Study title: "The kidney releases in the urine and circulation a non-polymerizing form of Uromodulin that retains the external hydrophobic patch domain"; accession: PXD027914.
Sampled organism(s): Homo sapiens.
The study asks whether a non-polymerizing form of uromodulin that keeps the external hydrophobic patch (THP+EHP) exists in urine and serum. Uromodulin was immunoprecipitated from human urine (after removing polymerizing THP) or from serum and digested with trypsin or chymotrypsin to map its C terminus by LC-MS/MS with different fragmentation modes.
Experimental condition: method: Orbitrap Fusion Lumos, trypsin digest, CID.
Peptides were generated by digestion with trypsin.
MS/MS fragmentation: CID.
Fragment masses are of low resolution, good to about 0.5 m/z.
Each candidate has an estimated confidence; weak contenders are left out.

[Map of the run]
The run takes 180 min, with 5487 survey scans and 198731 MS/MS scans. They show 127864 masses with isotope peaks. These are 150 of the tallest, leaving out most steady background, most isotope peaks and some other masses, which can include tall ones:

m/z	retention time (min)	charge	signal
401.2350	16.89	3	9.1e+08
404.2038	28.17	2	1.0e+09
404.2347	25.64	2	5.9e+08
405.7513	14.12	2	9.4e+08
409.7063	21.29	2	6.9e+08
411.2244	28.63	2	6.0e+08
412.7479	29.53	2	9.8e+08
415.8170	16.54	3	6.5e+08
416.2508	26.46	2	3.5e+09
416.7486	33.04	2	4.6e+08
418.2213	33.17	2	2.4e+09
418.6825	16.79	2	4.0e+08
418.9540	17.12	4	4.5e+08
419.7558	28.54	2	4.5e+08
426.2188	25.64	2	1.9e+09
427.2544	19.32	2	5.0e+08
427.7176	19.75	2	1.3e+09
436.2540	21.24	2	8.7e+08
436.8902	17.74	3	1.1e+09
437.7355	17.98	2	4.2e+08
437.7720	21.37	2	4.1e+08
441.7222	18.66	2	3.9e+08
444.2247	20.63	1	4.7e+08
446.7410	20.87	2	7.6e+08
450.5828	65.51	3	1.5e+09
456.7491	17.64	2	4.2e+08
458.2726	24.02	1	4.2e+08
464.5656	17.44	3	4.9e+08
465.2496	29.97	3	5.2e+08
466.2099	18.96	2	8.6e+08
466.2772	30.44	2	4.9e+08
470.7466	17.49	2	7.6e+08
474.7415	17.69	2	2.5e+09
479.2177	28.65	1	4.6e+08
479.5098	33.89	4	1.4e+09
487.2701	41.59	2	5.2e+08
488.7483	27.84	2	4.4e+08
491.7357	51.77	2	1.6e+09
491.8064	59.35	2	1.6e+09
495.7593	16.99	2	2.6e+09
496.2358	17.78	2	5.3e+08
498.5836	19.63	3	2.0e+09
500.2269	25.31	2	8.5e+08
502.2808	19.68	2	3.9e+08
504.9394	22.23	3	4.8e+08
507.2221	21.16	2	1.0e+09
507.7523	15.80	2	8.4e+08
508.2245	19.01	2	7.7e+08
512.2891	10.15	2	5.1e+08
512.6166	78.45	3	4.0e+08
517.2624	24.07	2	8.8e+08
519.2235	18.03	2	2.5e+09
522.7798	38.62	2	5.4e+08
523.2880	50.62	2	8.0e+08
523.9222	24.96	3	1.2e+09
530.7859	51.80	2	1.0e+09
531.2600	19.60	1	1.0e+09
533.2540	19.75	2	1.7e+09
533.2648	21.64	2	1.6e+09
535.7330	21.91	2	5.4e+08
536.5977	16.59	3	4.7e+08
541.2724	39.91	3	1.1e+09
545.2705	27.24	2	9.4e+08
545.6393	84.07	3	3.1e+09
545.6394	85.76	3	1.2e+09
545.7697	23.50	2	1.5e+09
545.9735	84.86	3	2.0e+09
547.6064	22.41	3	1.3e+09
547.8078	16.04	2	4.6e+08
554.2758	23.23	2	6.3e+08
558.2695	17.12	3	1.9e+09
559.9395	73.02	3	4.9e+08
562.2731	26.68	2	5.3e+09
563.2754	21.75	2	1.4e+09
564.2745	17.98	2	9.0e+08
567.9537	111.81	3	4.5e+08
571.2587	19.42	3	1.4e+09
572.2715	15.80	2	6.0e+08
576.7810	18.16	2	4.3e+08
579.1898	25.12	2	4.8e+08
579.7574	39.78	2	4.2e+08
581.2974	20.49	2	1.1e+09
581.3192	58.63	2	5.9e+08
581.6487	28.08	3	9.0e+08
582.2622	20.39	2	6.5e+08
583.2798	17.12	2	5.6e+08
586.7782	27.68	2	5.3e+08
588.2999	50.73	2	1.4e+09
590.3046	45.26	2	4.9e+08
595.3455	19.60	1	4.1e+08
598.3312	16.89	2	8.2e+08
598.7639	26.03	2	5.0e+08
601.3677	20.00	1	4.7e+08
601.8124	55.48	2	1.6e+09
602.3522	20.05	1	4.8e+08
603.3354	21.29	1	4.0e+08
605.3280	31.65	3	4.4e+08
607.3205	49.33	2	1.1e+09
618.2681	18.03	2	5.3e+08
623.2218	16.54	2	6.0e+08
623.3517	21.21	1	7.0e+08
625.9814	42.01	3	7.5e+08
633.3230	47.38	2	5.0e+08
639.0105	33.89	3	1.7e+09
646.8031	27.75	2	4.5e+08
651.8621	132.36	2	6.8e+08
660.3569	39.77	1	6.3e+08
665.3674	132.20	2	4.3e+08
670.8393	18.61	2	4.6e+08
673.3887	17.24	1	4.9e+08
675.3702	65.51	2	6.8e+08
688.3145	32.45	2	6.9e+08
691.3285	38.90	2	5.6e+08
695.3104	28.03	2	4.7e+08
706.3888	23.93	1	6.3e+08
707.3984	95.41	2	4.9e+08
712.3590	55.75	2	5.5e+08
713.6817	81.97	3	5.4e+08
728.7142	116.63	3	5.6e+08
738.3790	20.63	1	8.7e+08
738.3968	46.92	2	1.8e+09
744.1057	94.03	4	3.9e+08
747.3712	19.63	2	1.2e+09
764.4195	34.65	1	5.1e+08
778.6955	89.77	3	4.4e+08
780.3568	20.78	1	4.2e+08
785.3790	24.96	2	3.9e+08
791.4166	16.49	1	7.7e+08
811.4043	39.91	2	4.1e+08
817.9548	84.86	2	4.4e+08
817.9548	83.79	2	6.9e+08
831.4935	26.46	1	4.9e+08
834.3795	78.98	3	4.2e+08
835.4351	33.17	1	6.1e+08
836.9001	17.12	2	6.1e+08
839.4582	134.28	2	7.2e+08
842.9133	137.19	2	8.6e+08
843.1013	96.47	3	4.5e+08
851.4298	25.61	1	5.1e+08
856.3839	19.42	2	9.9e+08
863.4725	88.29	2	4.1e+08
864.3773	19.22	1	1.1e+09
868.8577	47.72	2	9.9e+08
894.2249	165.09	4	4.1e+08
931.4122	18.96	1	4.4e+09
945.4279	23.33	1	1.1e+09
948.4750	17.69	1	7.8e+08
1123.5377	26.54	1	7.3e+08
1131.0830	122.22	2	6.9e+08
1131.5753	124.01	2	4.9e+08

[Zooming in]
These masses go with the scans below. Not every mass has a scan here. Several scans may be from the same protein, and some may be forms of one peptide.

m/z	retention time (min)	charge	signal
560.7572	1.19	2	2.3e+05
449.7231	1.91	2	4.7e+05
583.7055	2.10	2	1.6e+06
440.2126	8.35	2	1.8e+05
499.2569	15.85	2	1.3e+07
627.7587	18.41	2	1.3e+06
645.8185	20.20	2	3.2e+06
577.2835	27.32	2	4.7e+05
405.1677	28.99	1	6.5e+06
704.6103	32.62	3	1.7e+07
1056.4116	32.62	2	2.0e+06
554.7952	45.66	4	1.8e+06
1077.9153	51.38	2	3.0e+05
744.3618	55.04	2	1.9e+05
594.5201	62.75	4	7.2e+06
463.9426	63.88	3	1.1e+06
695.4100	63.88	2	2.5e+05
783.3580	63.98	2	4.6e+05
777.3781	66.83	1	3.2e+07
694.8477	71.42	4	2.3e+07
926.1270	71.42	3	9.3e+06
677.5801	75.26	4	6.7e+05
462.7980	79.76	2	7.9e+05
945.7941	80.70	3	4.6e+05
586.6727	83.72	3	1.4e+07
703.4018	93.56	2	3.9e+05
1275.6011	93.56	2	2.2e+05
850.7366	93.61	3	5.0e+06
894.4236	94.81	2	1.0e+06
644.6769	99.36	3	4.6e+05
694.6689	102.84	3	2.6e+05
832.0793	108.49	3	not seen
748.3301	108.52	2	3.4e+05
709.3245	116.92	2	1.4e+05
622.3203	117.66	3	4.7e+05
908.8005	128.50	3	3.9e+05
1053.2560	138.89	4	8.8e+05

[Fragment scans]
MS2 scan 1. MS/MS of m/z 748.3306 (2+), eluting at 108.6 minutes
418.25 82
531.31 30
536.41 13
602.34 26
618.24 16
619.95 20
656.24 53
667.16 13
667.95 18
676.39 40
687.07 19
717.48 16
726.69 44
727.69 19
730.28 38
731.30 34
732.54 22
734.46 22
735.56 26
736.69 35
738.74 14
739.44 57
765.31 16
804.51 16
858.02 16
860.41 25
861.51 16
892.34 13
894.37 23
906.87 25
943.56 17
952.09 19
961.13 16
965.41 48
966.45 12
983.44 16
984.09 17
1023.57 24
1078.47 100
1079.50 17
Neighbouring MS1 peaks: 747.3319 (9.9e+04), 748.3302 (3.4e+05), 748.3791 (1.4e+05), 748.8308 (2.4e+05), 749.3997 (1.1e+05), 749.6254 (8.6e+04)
Possible peptides: {"(carb)-TLC(cam)SMEEAINER": "85%"}
Source protein: Resistin (RETN, Q9HD89)
Fragment matches:
418.25 → y3
531.31 → y4
602.34 → y5
618.24 → b5-H2O
619.95 → y10^2
676.39 → y11^2
739.44 → precursor-H2O^2
765.31 → b6
860.41 → y7
861.51 → y7 13C
894.37 → b7
965.41 → b8
966.45 → b8 13C
1078.47 → y9
1079.50 → y9 13C

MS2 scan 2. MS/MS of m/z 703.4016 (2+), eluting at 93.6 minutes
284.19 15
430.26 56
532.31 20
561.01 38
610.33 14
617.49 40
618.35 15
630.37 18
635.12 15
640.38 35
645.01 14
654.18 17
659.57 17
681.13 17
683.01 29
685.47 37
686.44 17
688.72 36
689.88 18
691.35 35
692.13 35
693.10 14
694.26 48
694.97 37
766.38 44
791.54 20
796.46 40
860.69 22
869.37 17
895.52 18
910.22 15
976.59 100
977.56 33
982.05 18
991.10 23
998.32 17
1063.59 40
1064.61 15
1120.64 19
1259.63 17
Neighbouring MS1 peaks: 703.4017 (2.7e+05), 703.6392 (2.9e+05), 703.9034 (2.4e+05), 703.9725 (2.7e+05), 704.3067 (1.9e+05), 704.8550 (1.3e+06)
Possible peptides: {"ATLGPAVRPLPWQ": "99%"}
Source protein: Complement factor D (CFD, P00746)
Fragment matches:
430.26 → y3
532.31 → y9^2
561.01 → y10^2
610.33 → b7
617.49 → y11^2
630.37 → b12^2
640.38 → y5
694.26 → precursor-H2O^2
766.38 → b8
796.46 → y6
895.52 → y7
976.59 → b10
977.56 → b10 13C
1063.59 → y9
1064.61 → y9 13C
1120.64 → y10
1259.63 → b12

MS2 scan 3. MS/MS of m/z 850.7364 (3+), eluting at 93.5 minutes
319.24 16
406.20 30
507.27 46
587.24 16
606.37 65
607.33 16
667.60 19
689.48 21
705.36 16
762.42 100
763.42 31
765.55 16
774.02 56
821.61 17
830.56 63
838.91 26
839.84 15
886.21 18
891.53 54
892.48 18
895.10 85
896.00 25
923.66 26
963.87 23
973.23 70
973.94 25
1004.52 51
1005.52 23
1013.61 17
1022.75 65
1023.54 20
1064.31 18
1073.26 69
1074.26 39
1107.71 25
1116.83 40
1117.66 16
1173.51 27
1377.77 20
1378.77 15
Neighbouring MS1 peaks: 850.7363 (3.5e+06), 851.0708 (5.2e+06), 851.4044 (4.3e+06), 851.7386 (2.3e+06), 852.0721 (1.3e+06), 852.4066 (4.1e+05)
Possible peptides: {"DSC(cam)KGDSGGPLVC(cam)GGVLEGVVTSGSR": "90%"}
Source protein: Complement factor D (CFD, P00746)
Fragment matches:
319.24 → y3
406.20 → y4
507.27 → y5
587.24 → b12^2
606.37 → y6
607.33 → y6 13C
667.60 → b13^2
689.48 → y14^2
705.36 → y7
762.42 → y8
763.42 → y8 13C
774.02 → b16^2
821.61 → b17-H2O^2
830.56 → b17^2
891.53 → y9
892.48 → y9 13C
895.10 → b18^2
923.66 → b19^2
963.87 → b20-H2O^2
973.23 → b20^2
1004.52 → y10
1005.52 → y10 13C
1013.61 → b21-H2O^2
1022.75 → b21^2
1073.26 → b22^2
1107.71 → b23-H2O^2
1116.83 → b23^2
1173.51 → b12
1377.77 → y14
1378.77 → y14 13C

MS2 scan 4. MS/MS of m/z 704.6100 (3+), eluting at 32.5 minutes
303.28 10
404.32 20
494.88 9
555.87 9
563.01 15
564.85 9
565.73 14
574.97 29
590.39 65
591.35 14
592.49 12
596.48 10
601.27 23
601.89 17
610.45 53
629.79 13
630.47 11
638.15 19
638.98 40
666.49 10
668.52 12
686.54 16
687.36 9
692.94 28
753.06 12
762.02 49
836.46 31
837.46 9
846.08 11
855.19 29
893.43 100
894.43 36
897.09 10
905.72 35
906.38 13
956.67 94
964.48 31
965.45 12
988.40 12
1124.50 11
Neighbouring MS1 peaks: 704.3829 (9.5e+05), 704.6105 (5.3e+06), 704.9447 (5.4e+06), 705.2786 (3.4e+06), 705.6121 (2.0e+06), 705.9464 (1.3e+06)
Possible peptides: {"AETTC(cam)HC(cam)QC(cam)AGMDWTGAR": "99%"}
Source protein: Resistin (RETN, Q9HD89)
Fragment matches:
303.28 → y3
404.32 → y4
494.88 → b8^2
563.01 → y10^2
565.73 → b9-H2O^2
574.97 → b9^2
590.39 → y5
591.35 → y5 13C
601.27 → b10-H2O^2
610.45 → b10^2
629.79 → b11-H2O^2
638.98 → b11^2
762.02 → b13^2
836.46 → y7
837.46 → y7 13C
855.19 → b14^2 or y14^2
893.43 → y8
894.43 → y8 13C
905.72 → b15^2 or y15^2
956.67 → y16^2
964.48 → y9
965.45 → y9 13C
988.40 → b8
1124.50 → y10

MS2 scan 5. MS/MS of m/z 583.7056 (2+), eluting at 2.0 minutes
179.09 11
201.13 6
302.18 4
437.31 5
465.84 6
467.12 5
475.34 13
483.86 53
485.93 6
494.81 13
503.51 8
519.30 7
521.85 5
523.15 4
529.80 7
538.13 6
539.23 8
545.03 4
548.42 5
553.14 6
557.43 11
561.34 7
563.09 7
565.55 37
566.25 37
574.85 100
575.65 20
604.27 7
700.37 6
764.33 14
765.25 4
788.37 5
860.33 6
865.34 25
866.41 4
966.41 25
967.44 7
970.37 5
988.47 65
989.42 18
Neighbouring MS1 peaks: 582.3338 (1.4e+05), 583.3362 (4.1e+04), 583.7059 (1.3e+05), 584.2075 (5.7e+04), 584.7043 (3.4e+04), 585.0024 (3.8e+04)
Against scan 4, the neutral mass is about 945.41 Da lighter. Recurring here: that scan's b8 and b8^2. Shifted by that mass, divided by the ion's charge: that scan's y10 to 179.09 (y1 here), y16^2 to 483.86 (y7^2 here).
Possible peptides: {"AETTC(cam)HC(cam)QC(cam)": "99%"}
Source protein: Resistin (RETN, Q9HD89)
Fragment matches:
179.09 → y1
201.13 → b2
302.18 → b3
467.12 → y3
483.86 → y7^2
494.81 → b8^2
548.42 → y8^2
574.85 → precursor-H2O^2
604.27 → y4
700.37 → b6
764.33 → y5
765.25 → y5 13C
860.33 → b7
865.34 → y6
866.41 → y6 13C
966.41 → y7
967.44 → y7 13C
970.37 → b8-H2O
988.47 → b8
989.42 → b8 13C

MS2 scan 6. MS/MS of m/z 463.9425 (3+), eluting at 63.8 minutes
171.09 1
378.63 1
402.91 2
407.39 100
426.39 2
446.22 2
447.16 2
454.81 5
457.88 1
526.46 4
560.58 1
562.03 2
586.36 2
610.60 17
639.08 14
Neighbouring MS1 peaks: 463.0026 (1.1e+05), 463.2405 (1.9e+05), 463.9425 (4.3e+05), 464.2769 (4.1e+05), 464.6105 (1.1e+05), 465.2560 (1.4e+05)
Possible peptides: {"LGPAVRPLPWQR": "90%"}
Source protein: Complement factor D (CFD, P00746)
Fragment matches:
171.09 → b2
402.91 → b8^2
407.39 → y10^3
426.39 → y11^3
526.46 → y8^2
562.03 → y9^2
586.36 → y4
610.60 → y10^2
639.08 → y11^2

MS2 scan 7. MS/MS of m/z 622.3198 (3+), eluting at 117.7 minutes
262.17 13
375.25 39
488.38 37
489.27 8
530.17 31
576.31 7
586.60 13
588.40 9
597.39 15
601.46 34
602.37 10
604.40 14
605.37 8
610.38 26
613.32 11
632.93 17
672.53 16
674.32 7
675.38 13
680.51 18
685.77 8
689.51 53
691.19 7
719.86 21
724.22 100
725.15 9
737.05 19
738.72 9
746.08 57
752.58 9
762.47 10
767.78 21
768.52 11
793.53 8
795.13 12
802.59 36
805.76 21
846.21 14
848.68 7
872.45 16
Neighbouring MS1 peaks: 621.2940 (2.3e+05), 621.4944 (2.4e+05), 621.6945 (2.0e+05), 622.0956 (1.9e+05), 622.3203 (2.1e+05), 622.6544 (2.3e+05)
Possible peptides: {"FEAEHISN(deam)YTALLLSR": "80%"}
Source protein: Semaphorin-4B (SEMA4B, Q9NPR2), if the peptide is right
Fragment matches:
262.17 → y2
375.25 → y3
488.38 → y4
489.27 → y4 13C
588.40 → b10-H2O^2
597.39 → b10^2
601.46 → y5
602.37 → y5 13C
632.93 → b11^2
672.53 → y6
680.51 → b12-H2O^2
685.77 → y12-H2O^2
689.51 → b12^2
737.05 → b13-H2O^2
746.08 → b13^2
793.53 → b14-H2O^2
795.13 → y14^2
802.59 → b14^2
846.21 → b15^2

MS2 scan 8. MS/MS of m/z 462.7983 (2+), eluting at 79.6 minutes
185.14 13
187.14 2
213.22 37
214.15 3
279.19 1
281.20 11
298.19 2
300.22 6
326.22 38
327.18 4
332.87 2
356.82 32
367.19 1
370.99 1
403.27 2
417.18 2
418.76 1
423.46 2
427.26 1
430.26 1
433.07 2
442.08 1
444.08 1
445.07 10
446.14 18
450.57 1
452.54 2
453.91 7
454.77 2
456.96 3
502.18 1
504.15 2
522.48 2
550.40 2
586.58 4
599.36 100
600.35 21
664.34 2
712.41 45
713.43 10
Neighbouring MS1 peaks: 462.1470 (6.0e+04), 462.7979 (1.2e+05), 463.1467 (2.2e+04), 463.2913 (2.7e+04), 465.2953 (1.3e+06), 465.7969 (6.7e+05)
Possible peptides: {"VLLPVLDR": "98%"}
Source protein: Complement factor D (CFD, P00746)
Fragment matches:
185.14 → a2
213.22 → b2
300.22 → y5^2
326.22 → b3
356.82 → y6^2
403.27 → y3
453.91 → precursor-H2O^2
599.36 → y5
600.35 → y5 13C
712.41 → y6
713.43 → y6 13C

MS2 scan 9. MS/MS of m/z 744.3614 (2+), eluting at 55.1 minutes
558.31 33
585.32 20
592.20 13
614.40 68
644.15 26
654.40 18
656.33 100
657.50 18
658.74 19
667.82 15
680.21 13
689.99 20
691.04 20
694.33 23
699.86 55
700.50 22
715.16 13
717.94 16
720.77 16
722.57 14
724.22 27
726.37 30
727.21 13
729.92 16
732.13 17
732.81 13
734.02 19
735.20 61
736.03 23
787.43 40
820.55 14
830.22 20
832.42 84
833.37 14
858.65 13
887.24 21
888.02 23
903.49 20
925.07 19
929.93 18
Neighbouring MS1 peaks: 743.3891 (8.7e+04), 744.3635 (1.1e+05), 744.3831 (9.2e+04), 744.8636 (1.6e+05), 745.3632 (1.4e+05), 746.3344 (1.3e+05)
Possible peptides: {"VDRDVAPGTLC(cam)DVA": "70%"}
Source protein: Complement factor D (CFD, P00746), if the peptide is right
Fragment matches:
585.32 → b5
656.33 → b6
657.50 → b6 13C
699.86 → b13^2
832.42 → y8
833.37 → y8 13C
903.49 → y9

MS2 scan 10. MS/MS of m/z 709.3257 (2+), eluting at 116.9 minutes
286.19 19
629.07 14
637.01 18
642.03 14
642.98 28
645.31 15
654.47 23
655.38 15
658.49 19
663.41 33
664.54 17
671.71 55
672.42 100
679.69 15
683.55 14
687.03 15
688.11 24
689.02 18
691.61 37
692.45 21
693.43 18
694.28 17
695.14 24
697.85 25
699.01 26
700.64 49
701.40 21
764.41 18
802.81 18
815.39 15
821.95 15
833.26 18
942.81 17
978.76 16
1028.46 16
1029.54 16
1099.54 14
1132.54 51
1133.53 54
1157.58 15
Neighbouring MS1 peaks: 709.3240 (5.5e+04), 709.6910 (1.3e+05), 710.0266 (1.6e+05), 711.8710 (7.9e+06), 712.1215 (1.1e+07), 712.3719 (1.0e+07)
Possible peptides: {"DVAPGTLC(cam)DVAGWG": "70%"}
Source protein: Complement factor D (CFD, P00746), if the peptide is right
Fragment matches:
286.19 → b3
654.47 → b7
700.64 → precursor-H2O^2
764.41 → y7
1028.46 → b10
1099.54 → b11
1132.54 → y11

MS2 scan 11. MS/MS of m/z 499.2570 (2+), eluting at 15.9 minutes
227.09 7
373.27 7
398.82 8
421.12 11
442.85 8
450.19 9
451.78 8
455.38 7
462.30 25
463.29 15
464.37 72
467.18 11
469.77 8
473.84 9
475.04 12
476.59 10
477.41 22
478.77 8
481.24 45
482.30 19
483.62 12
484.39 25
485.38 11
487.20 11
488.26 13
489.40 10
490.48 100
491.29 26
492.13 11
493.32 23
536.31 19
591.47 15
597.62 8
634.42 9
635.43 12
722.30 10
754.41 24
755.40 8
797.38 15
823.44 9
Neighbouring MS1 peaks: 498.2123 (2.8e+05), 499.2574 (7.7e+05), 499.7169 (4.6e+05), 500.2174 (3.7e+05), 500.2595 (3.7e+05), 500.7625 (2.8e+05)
Possible peptides: {"SRYEVSTR": "99%"}
Source protein: Protocadherin-12 (PCDH12, Q9NPG4)
Fragment matches:
227.09 → b2-NH3
462.30 → y4
490.48 → precursor-H2O^2
536.31 → b4
591.47 → y5
635.43 → b5
722.30 → b6
754.41 → y6
755.40 → y6 13C
823.44 → b7

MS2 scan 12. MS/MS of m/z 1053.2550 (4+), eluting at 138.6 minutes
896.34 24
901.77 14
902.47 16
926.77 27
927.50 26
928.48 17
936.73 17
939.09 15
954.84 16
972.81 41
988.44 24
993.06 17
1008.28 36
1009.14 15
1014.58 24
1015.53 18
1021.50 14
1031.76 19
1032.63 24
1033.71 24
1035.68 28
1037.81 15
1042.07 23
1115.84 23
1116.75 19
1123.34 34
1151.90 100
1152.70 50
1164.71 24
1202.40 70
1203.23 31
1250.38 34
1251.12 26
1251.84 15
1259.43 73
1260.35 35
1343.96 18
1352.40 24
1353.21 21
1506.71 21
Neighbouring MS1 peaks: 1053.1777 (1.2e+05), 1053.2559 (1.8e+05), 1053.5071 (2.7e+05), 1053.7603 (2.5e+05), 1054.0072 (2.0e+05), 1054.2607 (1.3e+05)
Possible peptides: {"YFAHSILTVSEEEWNTGETYTC(cam)VVAHEALPN(deam)RVTER": "20%", "YFAHSILTVSEEEWNTGETYTC(cam)VVAHEALPNRVTER via the M+1 peak": "10%", "YFAHSILTVSEEEWN(deam)TGETYTC(cam)VVAHEALPNRVTER": "10%"}
Source protein: Immunoglobulin heavy constant mu (IGHM, P01871), if the peptide is right
Fragment matches, taking the likeliest candidate:
988.44 → y25^3
1014.58 → b9-H2O
1015.53 → b9-H2O 13C
1032.63 → b9
1123.34 → y19^2
1151.90 → y20^2
1164.71 → y30^3
1202.40 → y31^3 or y21^2
1259.43 → y22^2
1506.71 → b13

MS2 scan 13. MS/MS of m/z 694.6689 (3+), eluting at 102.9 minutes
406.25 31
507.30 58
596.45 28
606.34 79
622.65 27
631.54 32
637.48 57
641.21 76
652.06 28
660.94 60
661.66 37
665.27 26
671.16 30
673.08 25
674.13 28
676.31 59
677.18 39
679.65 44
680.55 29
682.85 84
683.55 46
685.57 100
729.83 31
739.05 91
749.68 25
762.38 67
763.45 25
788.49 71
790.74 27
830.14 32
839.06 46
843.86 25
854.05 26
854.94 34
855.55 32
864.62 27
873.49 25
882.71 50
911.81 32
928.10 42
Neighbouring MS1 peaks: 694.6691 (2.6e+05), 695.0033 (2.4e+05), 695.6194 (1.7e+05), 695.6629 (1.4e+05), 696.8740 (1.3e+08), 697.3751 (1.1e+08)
Possible peptides: none found

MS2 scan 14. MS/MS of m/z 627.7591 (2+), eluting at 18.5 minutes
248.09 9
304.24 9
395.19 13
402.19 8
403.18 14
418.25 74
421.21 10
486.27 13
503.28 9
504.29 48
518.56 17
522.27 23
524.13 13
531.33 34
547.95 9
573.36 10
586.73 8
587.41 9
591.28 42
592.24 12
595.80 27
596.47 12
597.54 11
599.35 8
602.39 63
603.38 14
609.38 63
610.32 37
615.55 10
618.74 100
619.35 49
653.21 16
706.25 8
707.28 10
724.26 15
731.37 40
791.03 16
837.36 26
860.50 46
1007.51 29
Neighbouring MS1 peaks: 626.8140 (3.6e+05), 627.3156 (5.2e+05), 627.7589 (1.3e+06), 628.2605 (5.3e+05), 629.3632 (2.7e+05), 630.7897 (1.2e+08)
Relative to scan 1, the neutral mass is about 241.14 Da lighter. Recurring here: scan 1's y3, y4, y5 and y7. Moved by the same mass: scan 1's b6 to 524.13 (b4 here), b7 to 653.21 (b5 here), b8 to 724.26 (b6 here).
Possible peptides: {"C(cam)SM(ox)EEAINER": "99%"}
Source protein: Resistin (RETN, Q9HD89)
Fragment matches:
248.09 → b2
304.24 → y2
395.19 → b3
418.25 → y3
504.29 → y8^2
524.13 → b4
531.33 → y4
547.95 → y9^2
602.39 → y5
603.38 → y5 13C
618.74 → precursor-H2O^2
653.21 → b5
706.25 → b6-H2O
724.26 → b6
731.37 → y6
837.36 → b7
860.50 → y7
1007.51 → y8

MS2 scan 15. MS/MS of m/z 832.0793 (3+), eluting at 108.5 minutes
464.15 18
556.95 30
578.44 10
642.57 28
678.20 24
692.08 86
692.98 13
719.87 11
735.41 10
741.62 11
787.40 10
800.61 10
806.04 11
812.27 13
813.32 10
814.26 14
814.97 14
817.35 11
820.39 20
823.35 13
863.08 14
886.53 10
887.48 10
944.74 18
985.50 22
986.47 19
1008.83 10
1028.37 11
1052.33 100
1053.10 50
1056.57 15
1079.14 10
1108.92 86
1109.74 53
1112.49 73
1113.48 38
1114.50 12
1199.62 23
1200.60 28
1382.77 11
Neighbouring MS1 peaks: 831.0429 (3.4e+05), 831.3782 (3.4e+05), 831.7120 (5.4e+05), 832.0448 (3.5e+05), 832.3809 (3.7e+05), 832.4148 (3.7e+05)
Possible peptides: {"GLLYAASHSGVVQVPMAN(deam)C(cam)SLYR": "70%"}
Source protein: Semaphorin-4B (SEMA4B, Q9NPR2), if the peptide is right
Fragment matches:
556.95 → y9^2
578.44 → b12^2
642.57 → b13^2
692.08 → b14^2
719.87 → y12^2
806.04 → b16^2
1056.57 → b11
1079.14 → b21^2
1112.49 → y9
1113.48 → y9 13C
1382.77 → b14

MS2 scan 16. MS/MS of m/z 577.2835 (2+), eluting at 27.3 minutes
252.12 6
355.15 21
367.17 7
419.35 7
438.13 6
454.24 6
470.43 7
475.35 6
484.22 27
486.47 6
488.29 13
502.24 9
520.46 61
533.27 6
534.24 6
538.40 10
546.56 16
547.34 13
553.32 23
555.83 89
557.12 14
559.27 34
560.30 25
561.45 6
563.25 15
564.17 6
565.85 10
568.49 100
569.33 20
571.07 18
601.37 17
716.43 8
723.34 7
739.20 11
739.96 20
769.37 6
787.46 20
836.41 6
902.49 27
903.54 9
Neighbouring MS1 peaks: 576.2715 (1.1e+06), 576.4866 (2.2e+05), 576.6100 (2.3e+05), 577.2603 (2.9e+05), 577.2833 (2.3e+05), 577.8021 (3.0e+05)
Possible peptides: {"(carb)-AHDADLGINGK": "85%"}
Source protein: Protocadherin-12 (PCDH12, Q9NPG4)
Fragment matches:
252.12 → b2
367.17 → b3
438.13 → b4
488.29 → y5
520.46 → y10^2
553.32 → b5
568.49 → precursor-H2O^2
601.37 → y6
716.43 → y7
723.34 → b7
769.37 → y8-H2O
787.46 → y8
836.41 → b8
902.49 → y9
903.54 → y9 13C

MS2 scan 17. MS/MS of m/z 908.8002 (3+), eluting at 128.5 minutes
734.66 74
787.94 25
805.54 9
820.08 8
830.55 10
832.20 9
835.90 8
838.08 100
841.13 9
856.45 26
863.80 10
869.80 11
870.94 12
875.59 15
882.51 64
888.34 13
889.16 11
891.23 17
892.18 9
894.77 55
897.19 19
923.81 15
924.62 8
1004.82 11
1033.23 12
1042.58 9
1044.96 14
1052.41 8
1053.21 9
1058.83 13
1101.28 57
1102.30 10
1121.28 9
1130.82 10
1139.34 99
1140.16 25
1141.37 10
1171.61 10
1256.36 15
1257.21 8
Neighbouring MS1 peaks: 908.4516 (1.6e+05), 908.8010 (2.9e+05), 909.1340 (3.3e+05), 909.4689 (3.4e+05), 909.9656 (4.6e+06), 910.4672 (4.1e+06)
Possible peptides: {"(carb)-AVPHPDSQPDTIDHDLLLLQLSEK": "35%"}
Source protein: Complement factor D (CFD, P00746), if the peptide is right
Fragment matches:
830.55 → y7
838.08 → y22^3
875.59 → b8
882.51 → b16-H2O^2
1004.82 → b18^2
1033.23 → y18^2
1139.34 → y20^2
1171.61 → y10
1256.36 → y22^2

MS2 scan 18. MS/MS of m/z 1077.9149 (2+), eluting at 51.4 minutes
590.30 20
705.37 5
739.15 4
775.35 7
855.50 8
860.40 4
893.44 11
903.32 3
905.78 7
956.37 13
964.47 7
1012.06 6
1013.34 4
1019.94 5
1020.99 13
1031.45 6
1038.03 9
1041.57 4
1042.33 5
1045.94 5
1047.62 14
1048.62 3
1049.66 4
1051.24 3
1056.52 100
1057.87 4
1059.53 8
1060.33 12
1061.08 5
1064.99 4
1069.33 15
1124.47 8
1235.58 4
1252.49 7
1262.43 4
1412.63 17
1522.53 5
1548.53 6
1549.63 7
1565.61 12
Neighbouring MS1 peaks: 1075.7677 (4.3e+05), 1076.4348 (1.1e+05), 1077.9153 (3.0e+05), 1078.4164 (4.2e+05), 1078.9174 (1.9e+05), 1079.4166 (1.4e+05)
Compared with scan 4, this peptide measures about 43.01 Da heavier. Shared peaks include that scan's y5, y8, y9, y10 and y16^2. Shifted by that mass: that scan's b8 to 1031.45.
Possible peptides: {"(carb)-AETTC(cam)HC(cam)QC(cam)AGMDWTGAR": "85%"}
Source protein: Resistin (RETN, Q9HD89)
Fragment matches:
590.30 → y5
705.37 → y6
775.35 → y13^2
855.50 → y14^2
893.44 → y8
903.32 → b7
956.37 → y16^2
964.47 → y9
1013.34 → b8-H2O
1020.99 → y17^2
1031.45 → b8
1124.47 → y10
1235.58 → y11-NH3
1252.49 → y11
1262.43 → b10
1412.63 → y12
1548.53 → b13-NH3
1549.63 → y13
1565.61 → b13

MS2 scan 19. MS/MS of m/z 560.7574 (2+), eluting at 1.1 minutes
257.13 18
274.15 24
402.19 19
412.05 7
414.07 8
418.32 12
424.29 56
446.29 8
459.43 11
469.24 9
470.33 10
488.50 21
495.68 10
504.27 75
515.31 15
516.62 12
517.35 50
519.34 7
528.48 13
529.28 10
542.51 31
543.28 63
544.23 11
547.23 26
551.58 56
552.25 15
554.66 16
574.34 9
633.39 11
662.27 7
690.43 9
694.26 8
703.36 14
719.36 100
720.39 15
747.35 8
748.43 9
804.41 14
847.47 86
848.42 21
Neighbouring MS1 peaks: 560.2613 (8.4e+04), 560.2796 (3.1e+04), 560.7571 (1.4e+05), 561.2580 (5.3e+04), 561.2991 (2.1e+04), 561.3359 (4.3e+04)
Possible peptides: {"IC(cam)KGDEGGER": "99%"}
Source protein: Semaphorin-4B (SEMA4B, Q9NPR2)
Fragment matches:
274.15 → b2
402.19 → b3
418.32 → y4
424.29 → y8^2
459.43 → b4
504.27 → y9^2
547.23 → y5
551.58 → precursor-H2O^2
574.34 → b5
662.27 → y6
703.36 → b6
719.36 → y7
720.39 → y7 13C
847.47 → y8
848.42 → y8 13C

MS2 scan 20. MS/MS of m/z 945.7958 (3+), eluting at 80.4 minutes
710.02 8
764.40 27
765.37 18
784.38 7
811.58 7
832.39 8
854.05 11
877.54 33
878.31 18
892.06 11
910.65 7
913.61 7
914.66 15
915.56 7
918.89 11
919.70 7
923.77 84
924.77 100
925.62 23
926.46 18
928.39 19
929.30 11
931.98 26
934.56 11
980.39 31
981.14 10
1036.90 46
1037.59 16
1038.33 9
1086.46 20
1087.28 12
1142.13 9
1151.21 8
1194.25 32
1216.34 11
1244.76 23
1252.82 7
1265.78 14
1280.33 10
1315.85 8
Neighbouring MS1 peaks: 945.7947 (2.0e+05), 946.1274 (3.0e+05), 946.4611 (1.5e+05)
Possible peptides: {"(carb)-YAATSQVLLPSKDVM(ox)QGTDEHVVC(cam)K": "30%"}
Source protein: Immunoglobulin heavy constant mu (IGHM, P01871), if the peptide is right
Fragment matches:
764.40 → b7
832.39 → b15^2
877.54 → b8
914.66 → y16-H2O^2
923.77 → y16^2
924.77 → b17^2
980.39 → y17^2
1036.90 → y18^2
1086.46 → y19^2

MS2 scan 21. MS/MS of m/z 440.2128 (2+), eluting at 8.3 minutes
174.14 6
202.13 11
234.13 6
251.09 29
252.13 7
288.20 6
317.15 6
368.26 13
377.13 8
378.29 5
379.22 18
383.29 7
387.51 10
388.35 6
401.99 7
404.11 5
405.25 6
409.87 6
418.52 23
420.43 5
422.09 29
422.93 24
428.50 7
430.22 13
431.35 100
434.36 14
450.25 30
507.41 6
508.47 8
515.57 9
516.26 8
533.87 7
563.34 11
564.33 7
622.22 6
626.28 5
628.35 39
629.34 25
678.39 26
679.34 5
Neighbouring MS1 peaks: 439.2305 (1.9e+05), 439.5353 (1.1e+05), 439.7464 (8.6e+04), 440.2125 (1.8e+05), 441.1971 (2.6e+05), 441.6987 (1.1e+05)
Possible peptides: {"NSDISSTR": "95%"}
Source protein: Immunoglobulin heavy constant mu (IGHM, P01871)
Fragment matches:
174.14 → a2
202.13 → b2
317.15 → b3
383.29 → y7^2
430.22 → b4
431.35 → precursor-H2O^2
450.25 → y4
563.34 → y5
678.39 → y6
679.34 → y6 13C

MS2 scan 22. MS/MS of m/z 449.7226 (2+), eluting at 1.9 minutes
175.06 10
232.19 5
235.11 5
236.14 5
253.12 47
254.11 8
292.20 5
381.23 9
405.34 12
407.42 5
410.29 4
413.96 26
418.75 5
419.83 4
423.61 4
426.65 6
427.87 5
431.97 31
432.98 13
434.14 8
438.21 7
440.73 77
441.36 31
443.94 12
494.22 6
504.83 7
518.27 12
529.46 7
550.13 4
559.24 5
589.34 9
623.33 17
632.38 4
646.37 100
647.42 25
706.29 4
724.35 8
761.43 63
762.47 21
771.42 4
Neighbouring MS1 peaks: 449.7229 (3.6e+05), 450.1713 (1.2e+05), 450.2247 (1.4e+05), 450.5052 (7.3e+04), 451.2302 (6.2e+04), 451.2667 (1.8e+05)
Possible peptides: {"HDGAITER": "99%"}
Source protein: Complement factor D (CFD, P00746)
Fragment matches:
175.06 → y1
235.11 → b2-H2O
253.12 → b2
292.20 → b3-H2O
381.23 → b4 or y7^2
405.34 → y3
440.73 → precursor-H2O^2
494.22 → b5
518.27 → y4
589.34 → y5
646.37 → y6
647.42 → y6 13C
706.29 → b7-H2O
724.35 → b7
761.43 → y7
762.47 → y7 13C

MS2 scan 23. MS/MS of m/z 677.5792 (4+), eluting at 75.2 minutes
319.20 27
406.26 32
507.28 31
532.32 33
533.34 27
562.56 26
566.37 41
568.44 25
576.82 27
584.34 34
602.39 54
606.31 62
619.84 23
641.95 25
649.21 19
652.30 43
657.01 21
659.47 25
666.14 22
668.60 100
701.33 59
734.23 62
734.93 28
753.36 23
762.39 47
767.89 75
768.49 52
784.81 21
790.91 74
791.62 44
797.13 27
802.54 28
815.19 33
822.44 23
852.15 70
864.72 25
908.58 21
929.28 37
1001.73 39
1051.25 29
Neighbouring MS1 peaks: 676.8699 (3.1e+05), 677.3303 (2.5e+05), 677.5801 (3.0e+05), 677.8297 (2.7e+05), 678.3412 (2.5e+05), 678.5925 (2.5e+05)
Possible peptides: {"RDSC(cam)KGDSGGPLVC(cam)GGVLEGVVTSGSR via the M+1 peak": "90%"}
Source protein: Complement factor D (CFD, P00746)
Fragment matches:
319.20 → y3
406.26 → y4
507.28 → y5
568.44 → b17^3
606.31 → y6
649.21 → b19^3
701.33 → b21^3
734.23 → b22^3
762.39 → y8
767.89 → b23^3
802.54 → b16^2
852.15 → b17^2
908.58 → b18^2
1001.73 → b20^2
1051.25 → b21^2

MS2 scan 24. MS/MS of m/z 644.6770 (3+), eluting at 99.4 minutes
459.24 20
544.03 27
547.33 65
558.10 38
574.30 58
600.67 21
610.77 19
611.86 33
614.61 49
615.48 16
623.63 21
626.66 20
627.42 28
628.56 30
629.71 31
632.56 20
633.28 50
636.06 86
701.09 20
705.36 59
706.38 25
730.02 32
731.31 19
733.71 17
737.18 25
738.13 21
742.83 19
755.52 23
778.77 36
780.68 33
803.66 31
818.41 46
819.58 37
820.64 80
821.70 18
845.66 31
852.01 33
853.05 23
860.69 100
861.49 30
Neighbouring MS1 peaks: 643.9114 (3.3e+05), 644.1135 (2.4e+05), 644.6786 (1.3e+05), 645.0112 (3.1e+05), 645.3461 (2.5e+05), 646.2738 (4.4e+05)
Possible peptides: {"VLNFLKDHFLMDGQVR": "90%"}
Source protein: Semaphorin-4B (SEMA4B, Q9NPR2)
Fragment matches:
459.24 → y4
558.10 → b9^2
574.30 → y5
611.86 → y15^3
614.61 → b10^2
705.36 → y6
706.38 → y6 13C
730.02 → y12^2
803.66 → y13^2
818.41 → y7
860.69 → y14^2

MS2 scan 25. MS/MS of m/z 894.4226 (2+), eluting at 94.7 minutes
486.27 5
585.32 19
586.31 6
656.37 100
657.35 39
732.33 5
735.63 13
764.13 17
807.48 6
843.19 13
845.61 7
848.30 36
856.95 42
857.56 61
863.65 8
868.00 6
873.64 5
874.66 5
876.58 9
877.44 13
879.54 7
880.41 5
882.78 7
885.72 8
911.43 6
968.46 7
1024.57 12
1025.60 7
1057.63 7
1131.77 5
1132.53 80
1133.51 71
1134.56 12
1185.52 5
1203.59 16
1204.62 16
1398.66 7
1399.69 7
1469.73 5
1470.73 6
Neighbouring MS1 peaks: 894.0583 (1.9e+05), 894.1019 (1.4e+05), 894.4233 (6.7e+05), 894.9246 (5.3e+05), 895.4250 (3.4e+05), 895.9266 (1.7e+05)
Possible peptides: {"VDRDVAPGTLC(cam)DVAGWG": "99%"}
Source protein: Complement factor D (CFD, P00746)
Fragment matches:
486.27 → b4
585.32 → b5
656.37 → b6
657.35 → b6 13C
735.63 → b14^2
764.13 → b15^2 or y7
856.95 → b16^2
877.44 → y8
911.43 → b9
1024.57 → b10
1025.60 → b10 13C
1132.53 → y11
1133.51 → y11 13C
1185.52 → y12-H2O
1203.59 → y12
1398.66 → b13
1469.73 → b14
1470.73 → b14 13C

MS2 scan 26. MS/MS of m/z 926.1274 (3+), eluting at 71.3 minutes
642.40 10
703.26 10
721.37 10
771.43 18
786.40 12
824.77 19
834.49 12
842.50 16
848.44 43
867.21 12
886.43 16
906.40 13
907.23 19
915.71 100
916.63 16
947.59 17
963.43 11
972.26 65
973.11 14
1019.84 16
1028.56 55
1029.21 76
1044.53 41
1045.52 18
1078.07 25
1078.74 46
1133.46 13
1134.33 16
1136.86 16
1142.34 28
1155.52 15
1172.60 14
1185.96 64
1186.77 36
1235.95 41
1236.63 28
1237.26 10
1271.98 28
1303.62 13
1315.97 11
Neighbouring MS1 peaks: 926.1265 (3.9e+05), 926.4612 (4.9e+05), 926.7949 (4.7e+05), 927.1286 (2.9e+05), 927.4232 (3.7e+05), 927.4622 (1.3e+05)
Possible peptides: {"YAATSQVLLPSKDVMQGTDEHVVC(cam)K": "99%"}
Source protein: Immunoglobulin heavy constant mu (IGHM, P01871)
Fragment matches:
642.40 → y5
721.37 → b7
771.43 → y6
834.49 → b8
848.44 → y23^3
867.21 → b16^2 or y15^2
886.43 → y7
915.71 → y16^2
947.59 → b9
972.26 → y17^2
1028.56 → y18^2
1044.53 → y9
1045.52 → y9 13C
1078.07 → y19^2
1136.86 → b21^2
1142.34 → y20^2
1155.52 → y10-NH3
1172.60 → y10
1185.96 → y21^2 or b22^2
1235.95 → b23^2 or y22^2
1271.98 → y23^2
1303.62 → y11
1315.97 → b24^2

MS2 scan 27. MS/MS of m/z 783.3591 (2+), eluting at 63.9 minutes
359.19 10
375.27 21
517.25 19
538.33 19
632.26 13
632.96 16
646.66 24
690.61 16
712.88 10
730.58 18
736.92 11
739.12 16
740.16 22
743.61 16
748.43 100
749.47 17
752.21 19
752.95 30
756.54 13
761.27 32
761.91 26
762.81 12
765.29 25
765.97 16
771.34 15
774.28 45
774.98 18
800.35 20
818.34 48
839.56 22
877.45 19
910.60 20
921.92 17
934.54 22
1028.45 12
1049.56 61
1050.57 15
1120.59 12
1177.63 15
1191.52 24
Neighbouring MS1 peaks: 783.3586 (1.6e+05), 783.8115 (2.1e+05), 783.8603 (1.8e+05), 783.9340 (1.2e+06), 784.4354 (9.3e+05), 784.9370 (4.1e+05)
Possible peptides: {"DADSGAN(deam)GEPLYSIR": "99%"}
Source protein: Protocadherin-12 (PCDH12, Q9NPG4)
Fragment matches:
375.27 → y3
517.25 → b6
538.33 → y4
632.26 → b7
632.96 → y12^2
690.61 → y13^2
748.43 → y6
749.47 → y6 13C
774.28 → precursor-H2O^2
800.35 → b9-H2O
818.34 → b9
877.45 → y7
934.54 → y8
1028.45 → b11
1049.56 → y9
1050.57 → y9 13C
1120.59 → y10
1177.63 → y11
1191.52 → b12

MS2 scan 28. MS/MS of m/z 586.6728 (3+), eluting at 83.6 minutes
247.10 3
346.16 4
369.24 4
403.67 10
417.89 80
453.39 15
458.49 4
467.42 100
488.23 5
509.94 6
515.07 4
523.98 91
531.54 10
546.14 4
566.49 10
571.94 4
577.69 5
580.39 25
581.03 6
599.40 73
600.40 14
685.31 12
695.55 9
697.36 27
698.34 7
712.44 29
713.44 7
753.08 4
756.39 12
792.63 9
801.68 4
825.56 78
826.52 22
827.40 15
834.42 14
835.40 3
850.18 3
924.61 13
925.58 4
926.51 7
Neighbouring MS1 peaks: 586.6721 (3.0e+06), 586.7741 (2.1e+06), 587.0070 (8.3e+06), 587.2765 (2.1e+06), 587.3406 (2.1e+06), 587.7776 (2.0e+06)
Possible peptides: {"RPDSLQHVLLPVLDR": "99%"}
Source protein: Complement factor D (CFD, P00746)
Fragment matches:
369.24 → b3
417.89 → b7^2
467.42 → b8^2
523.98 → b9^2
531.54 → y9^2
580.39 → b10^2
599.40 → y5
600.40 → y5 13C
695.55 → y12^2
697.36 → b6
698.34 → b6 13C
712.44 → y6
713.44 → y6 13C
753.08 → y13^2
792.63 → b14^2 or y14-H2O^2
801.68 → y14^2
825.56 → y7
826.52 → y7 13C
834.42 → b7
835.40 → b7 13C
924.61 → y8
925.58 → y8 13C

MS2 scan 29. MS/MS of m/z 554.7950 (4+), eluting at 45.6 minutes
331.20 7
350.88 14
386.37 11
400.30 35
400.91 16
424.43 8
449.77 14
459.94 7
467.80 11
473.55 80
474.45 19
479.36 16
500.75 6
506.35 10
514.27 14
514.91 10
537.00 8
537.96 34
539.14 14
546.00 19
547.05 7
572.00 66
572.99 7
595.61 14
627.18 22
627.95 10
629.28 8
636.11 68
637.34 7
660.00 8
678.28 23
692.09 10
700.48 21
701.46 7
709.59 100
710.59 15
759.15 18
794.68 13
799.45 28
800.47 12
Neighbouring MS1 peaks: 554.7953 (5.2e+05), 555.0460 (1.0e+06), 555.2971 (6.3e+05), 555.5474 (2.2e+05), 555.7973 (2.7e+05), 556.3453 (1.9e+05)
Possible peptides: unknown

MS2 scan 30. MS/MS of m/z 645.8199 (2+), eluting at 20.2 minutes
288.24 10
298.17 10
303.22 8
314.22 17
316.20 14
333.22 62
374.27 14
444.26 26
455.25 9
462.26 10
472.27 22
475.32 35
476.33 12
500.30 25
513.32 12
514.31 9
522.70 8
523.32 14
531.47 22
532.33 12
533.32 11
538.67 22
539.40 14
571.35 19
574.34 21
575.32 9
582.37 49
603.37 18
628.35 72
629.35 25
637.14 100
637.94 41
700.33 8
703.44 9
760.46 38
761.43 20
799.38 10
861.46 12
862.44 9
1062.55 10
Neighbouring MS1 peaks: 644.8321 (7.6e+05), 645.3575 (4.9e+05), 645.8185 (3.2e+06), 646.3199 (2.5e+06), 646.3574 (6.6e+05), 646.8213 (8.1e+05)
Possible peptides: {"IDSNTGEVTAQR": "99%"}
Source protein: Protocadherin-12 (PCDH12, Q9NPG4)
Fragment matches:
288.24 → a3
298.17 → b3-H2O
303.22 → y2
316.20 → b3
374.27 → y3
475.32 → y4
476.33 → y4 13C
513.32 → b5-H2O
571.35 → b6-NH3
574.34 → y5
575.32 → y5 13C
637.14 → precursor-H2O^2
700.33 → b7-NH3
703.44 → y6
760.46 → y7
761.43 → y7 13C
799.38 → b8-NH3
861.46 → y8
1062.55 → y10

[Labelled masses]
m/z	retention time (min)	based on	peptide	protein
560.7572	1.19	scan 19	IC(cam)KGDEGGER	SEMA4B
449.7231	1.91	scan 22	HDGAITER	CFD
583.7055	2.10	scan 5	AETTC(cam)HC(cam)QC(cam)	RETN
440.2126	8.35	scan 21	NSDISSTR	IGHM
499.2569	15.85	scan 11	SRYEVSTR	PCDH12
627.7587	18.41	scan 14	C(cam)SM(ox)EEAINER	RETN
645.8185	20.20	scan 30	IDSNTGEVTAQR	PCDH12
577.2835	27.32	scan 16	(carb)-AHDADLGINGK	PCDH12
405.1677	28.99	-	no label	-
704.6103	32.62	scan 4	AETTC(cam)HC(cam)QC(cam)AGMDWTGAR	RETN
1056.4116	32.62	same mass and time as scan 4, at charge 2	AETTC(cam)HC(cam)QC(cam)AGMDWTGAR	RETN
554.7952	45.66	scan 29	no label	-
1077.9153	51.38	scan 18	(carb)-AETTC(cam)HC(cam)QC(cam)AGMDWTGAR	RETN
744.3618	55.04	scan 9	VDRDVAPGTLC(cam)DVA (uncertain)	CFD, if the peptide is right
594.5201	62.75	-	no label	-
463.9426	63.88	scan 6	LGPAVRPLPWQR	CFD
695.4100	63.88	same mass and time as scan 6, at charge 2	LGPAVRPLPWQR	CFD
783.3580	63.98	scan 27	DADSGAN(deam)GEPLYSIR	PCDH12
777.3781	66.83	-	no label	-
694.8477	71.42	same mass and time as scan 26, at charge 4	YAATSQVLLPSKDVMQGTDEHVVC(cam)K	IGHM
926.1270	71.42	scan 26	YAATSQVLLPSKDVMQGTDEHVVC(cam)K	IGHM
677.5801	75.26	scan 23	RDSC(cam)KGDSGGPLVC(cam)GGVLEGVVTSGSR via the M+1 peak	CFD
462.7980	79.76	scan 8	VLLPVLDR	CFD
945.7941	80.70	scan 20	(carb)-YAATSQVLLPSKDVM(ox)QGTDEHVVC(cam)K (only a guess)	IGHM, if the peptide is right
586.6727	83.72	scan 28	RPDSLQHVLLPVLDR	CFD
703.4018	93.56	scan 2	ATLGPAVRPLPWQ	CFD
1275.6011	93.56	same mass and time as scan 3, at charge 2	DSC(cam)KGDSGGPLVC(cam)GGVLEGVVTSGSR	CFD
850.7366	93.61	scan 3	DSC(cam)KGDSGGPLVC(cam)GGVLEGVVTSGSR	CFD
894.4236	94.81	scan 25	VDRDVAPGTLC(cam)DVAGWG	CFD
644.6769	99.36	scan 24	VLNFLKDHFLMDGQVR	SEMA4B
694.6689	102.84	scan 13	no label	-
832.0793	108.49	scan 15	GLLYAASHSGVVQVPMAN(deam)C(cam)SLYR (uncertain)	SEMA4B, if the peptide is right
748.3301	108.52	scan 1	(carb)-TLC(cam)SMEEAINER	RETN
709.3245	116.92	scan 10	DVAPGTLC(cam)DVAGWG (uncertain)	CFD, if the peptide is right
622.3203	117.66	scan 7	FEAEHISN(deam)YTALLLSR (uncertain)	SEMA4B, if the peptide is right
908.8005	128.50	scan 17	(carb)-AVPHPDSQPDTIDHDLLLLQLSEK (only a guess)	CFD, if the peptide is right
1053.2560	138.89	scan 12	YFAHSILTVSEEEWNTGETYTC(cam)VVAHEALPN(deam)RVTER (only a guess)	IGHM, if the peptide is right

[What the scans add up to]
- Scans 1, 4, 5, 14 and 18: 4 peptides of Resistin (RETN, Q9HD89). These scans cover residues 20-31 and 85-102 of its 108 residues.
- Scans 2, 3, 6, 8, 22, 23, 25 and 28: 8 peptides of Complement factor D (CFD, P00746). These scans cover residues 124-154, 162-176, 185-192 and 201-227 of its 253 residues. Scans 9, 10 and 17 may belong here too.
- Scans 11, 16, 27 and 30: 4 peptides of Protocadherin-12 (PCDH12, Q9NPG4). These scans cover residues 463-470, 484-494, 510-521 and 625-639 of its 1184 residues.
- Scans 19 and 24: 2 peptides of Semaphorin-4B (SEMA4B, Q9NPR2). These scans cover residues 285-294 and 419-434 of its 837 residues. Scans 7 and 15 may belong here too.
- Scans 21 and 26: 2 peptides of Immunoglobulin heavy constant mu (IGHM, P01871). These scans cover residues 47-54 and 65-89 of its 474 residues. Scans 12 and 20 may belong here too.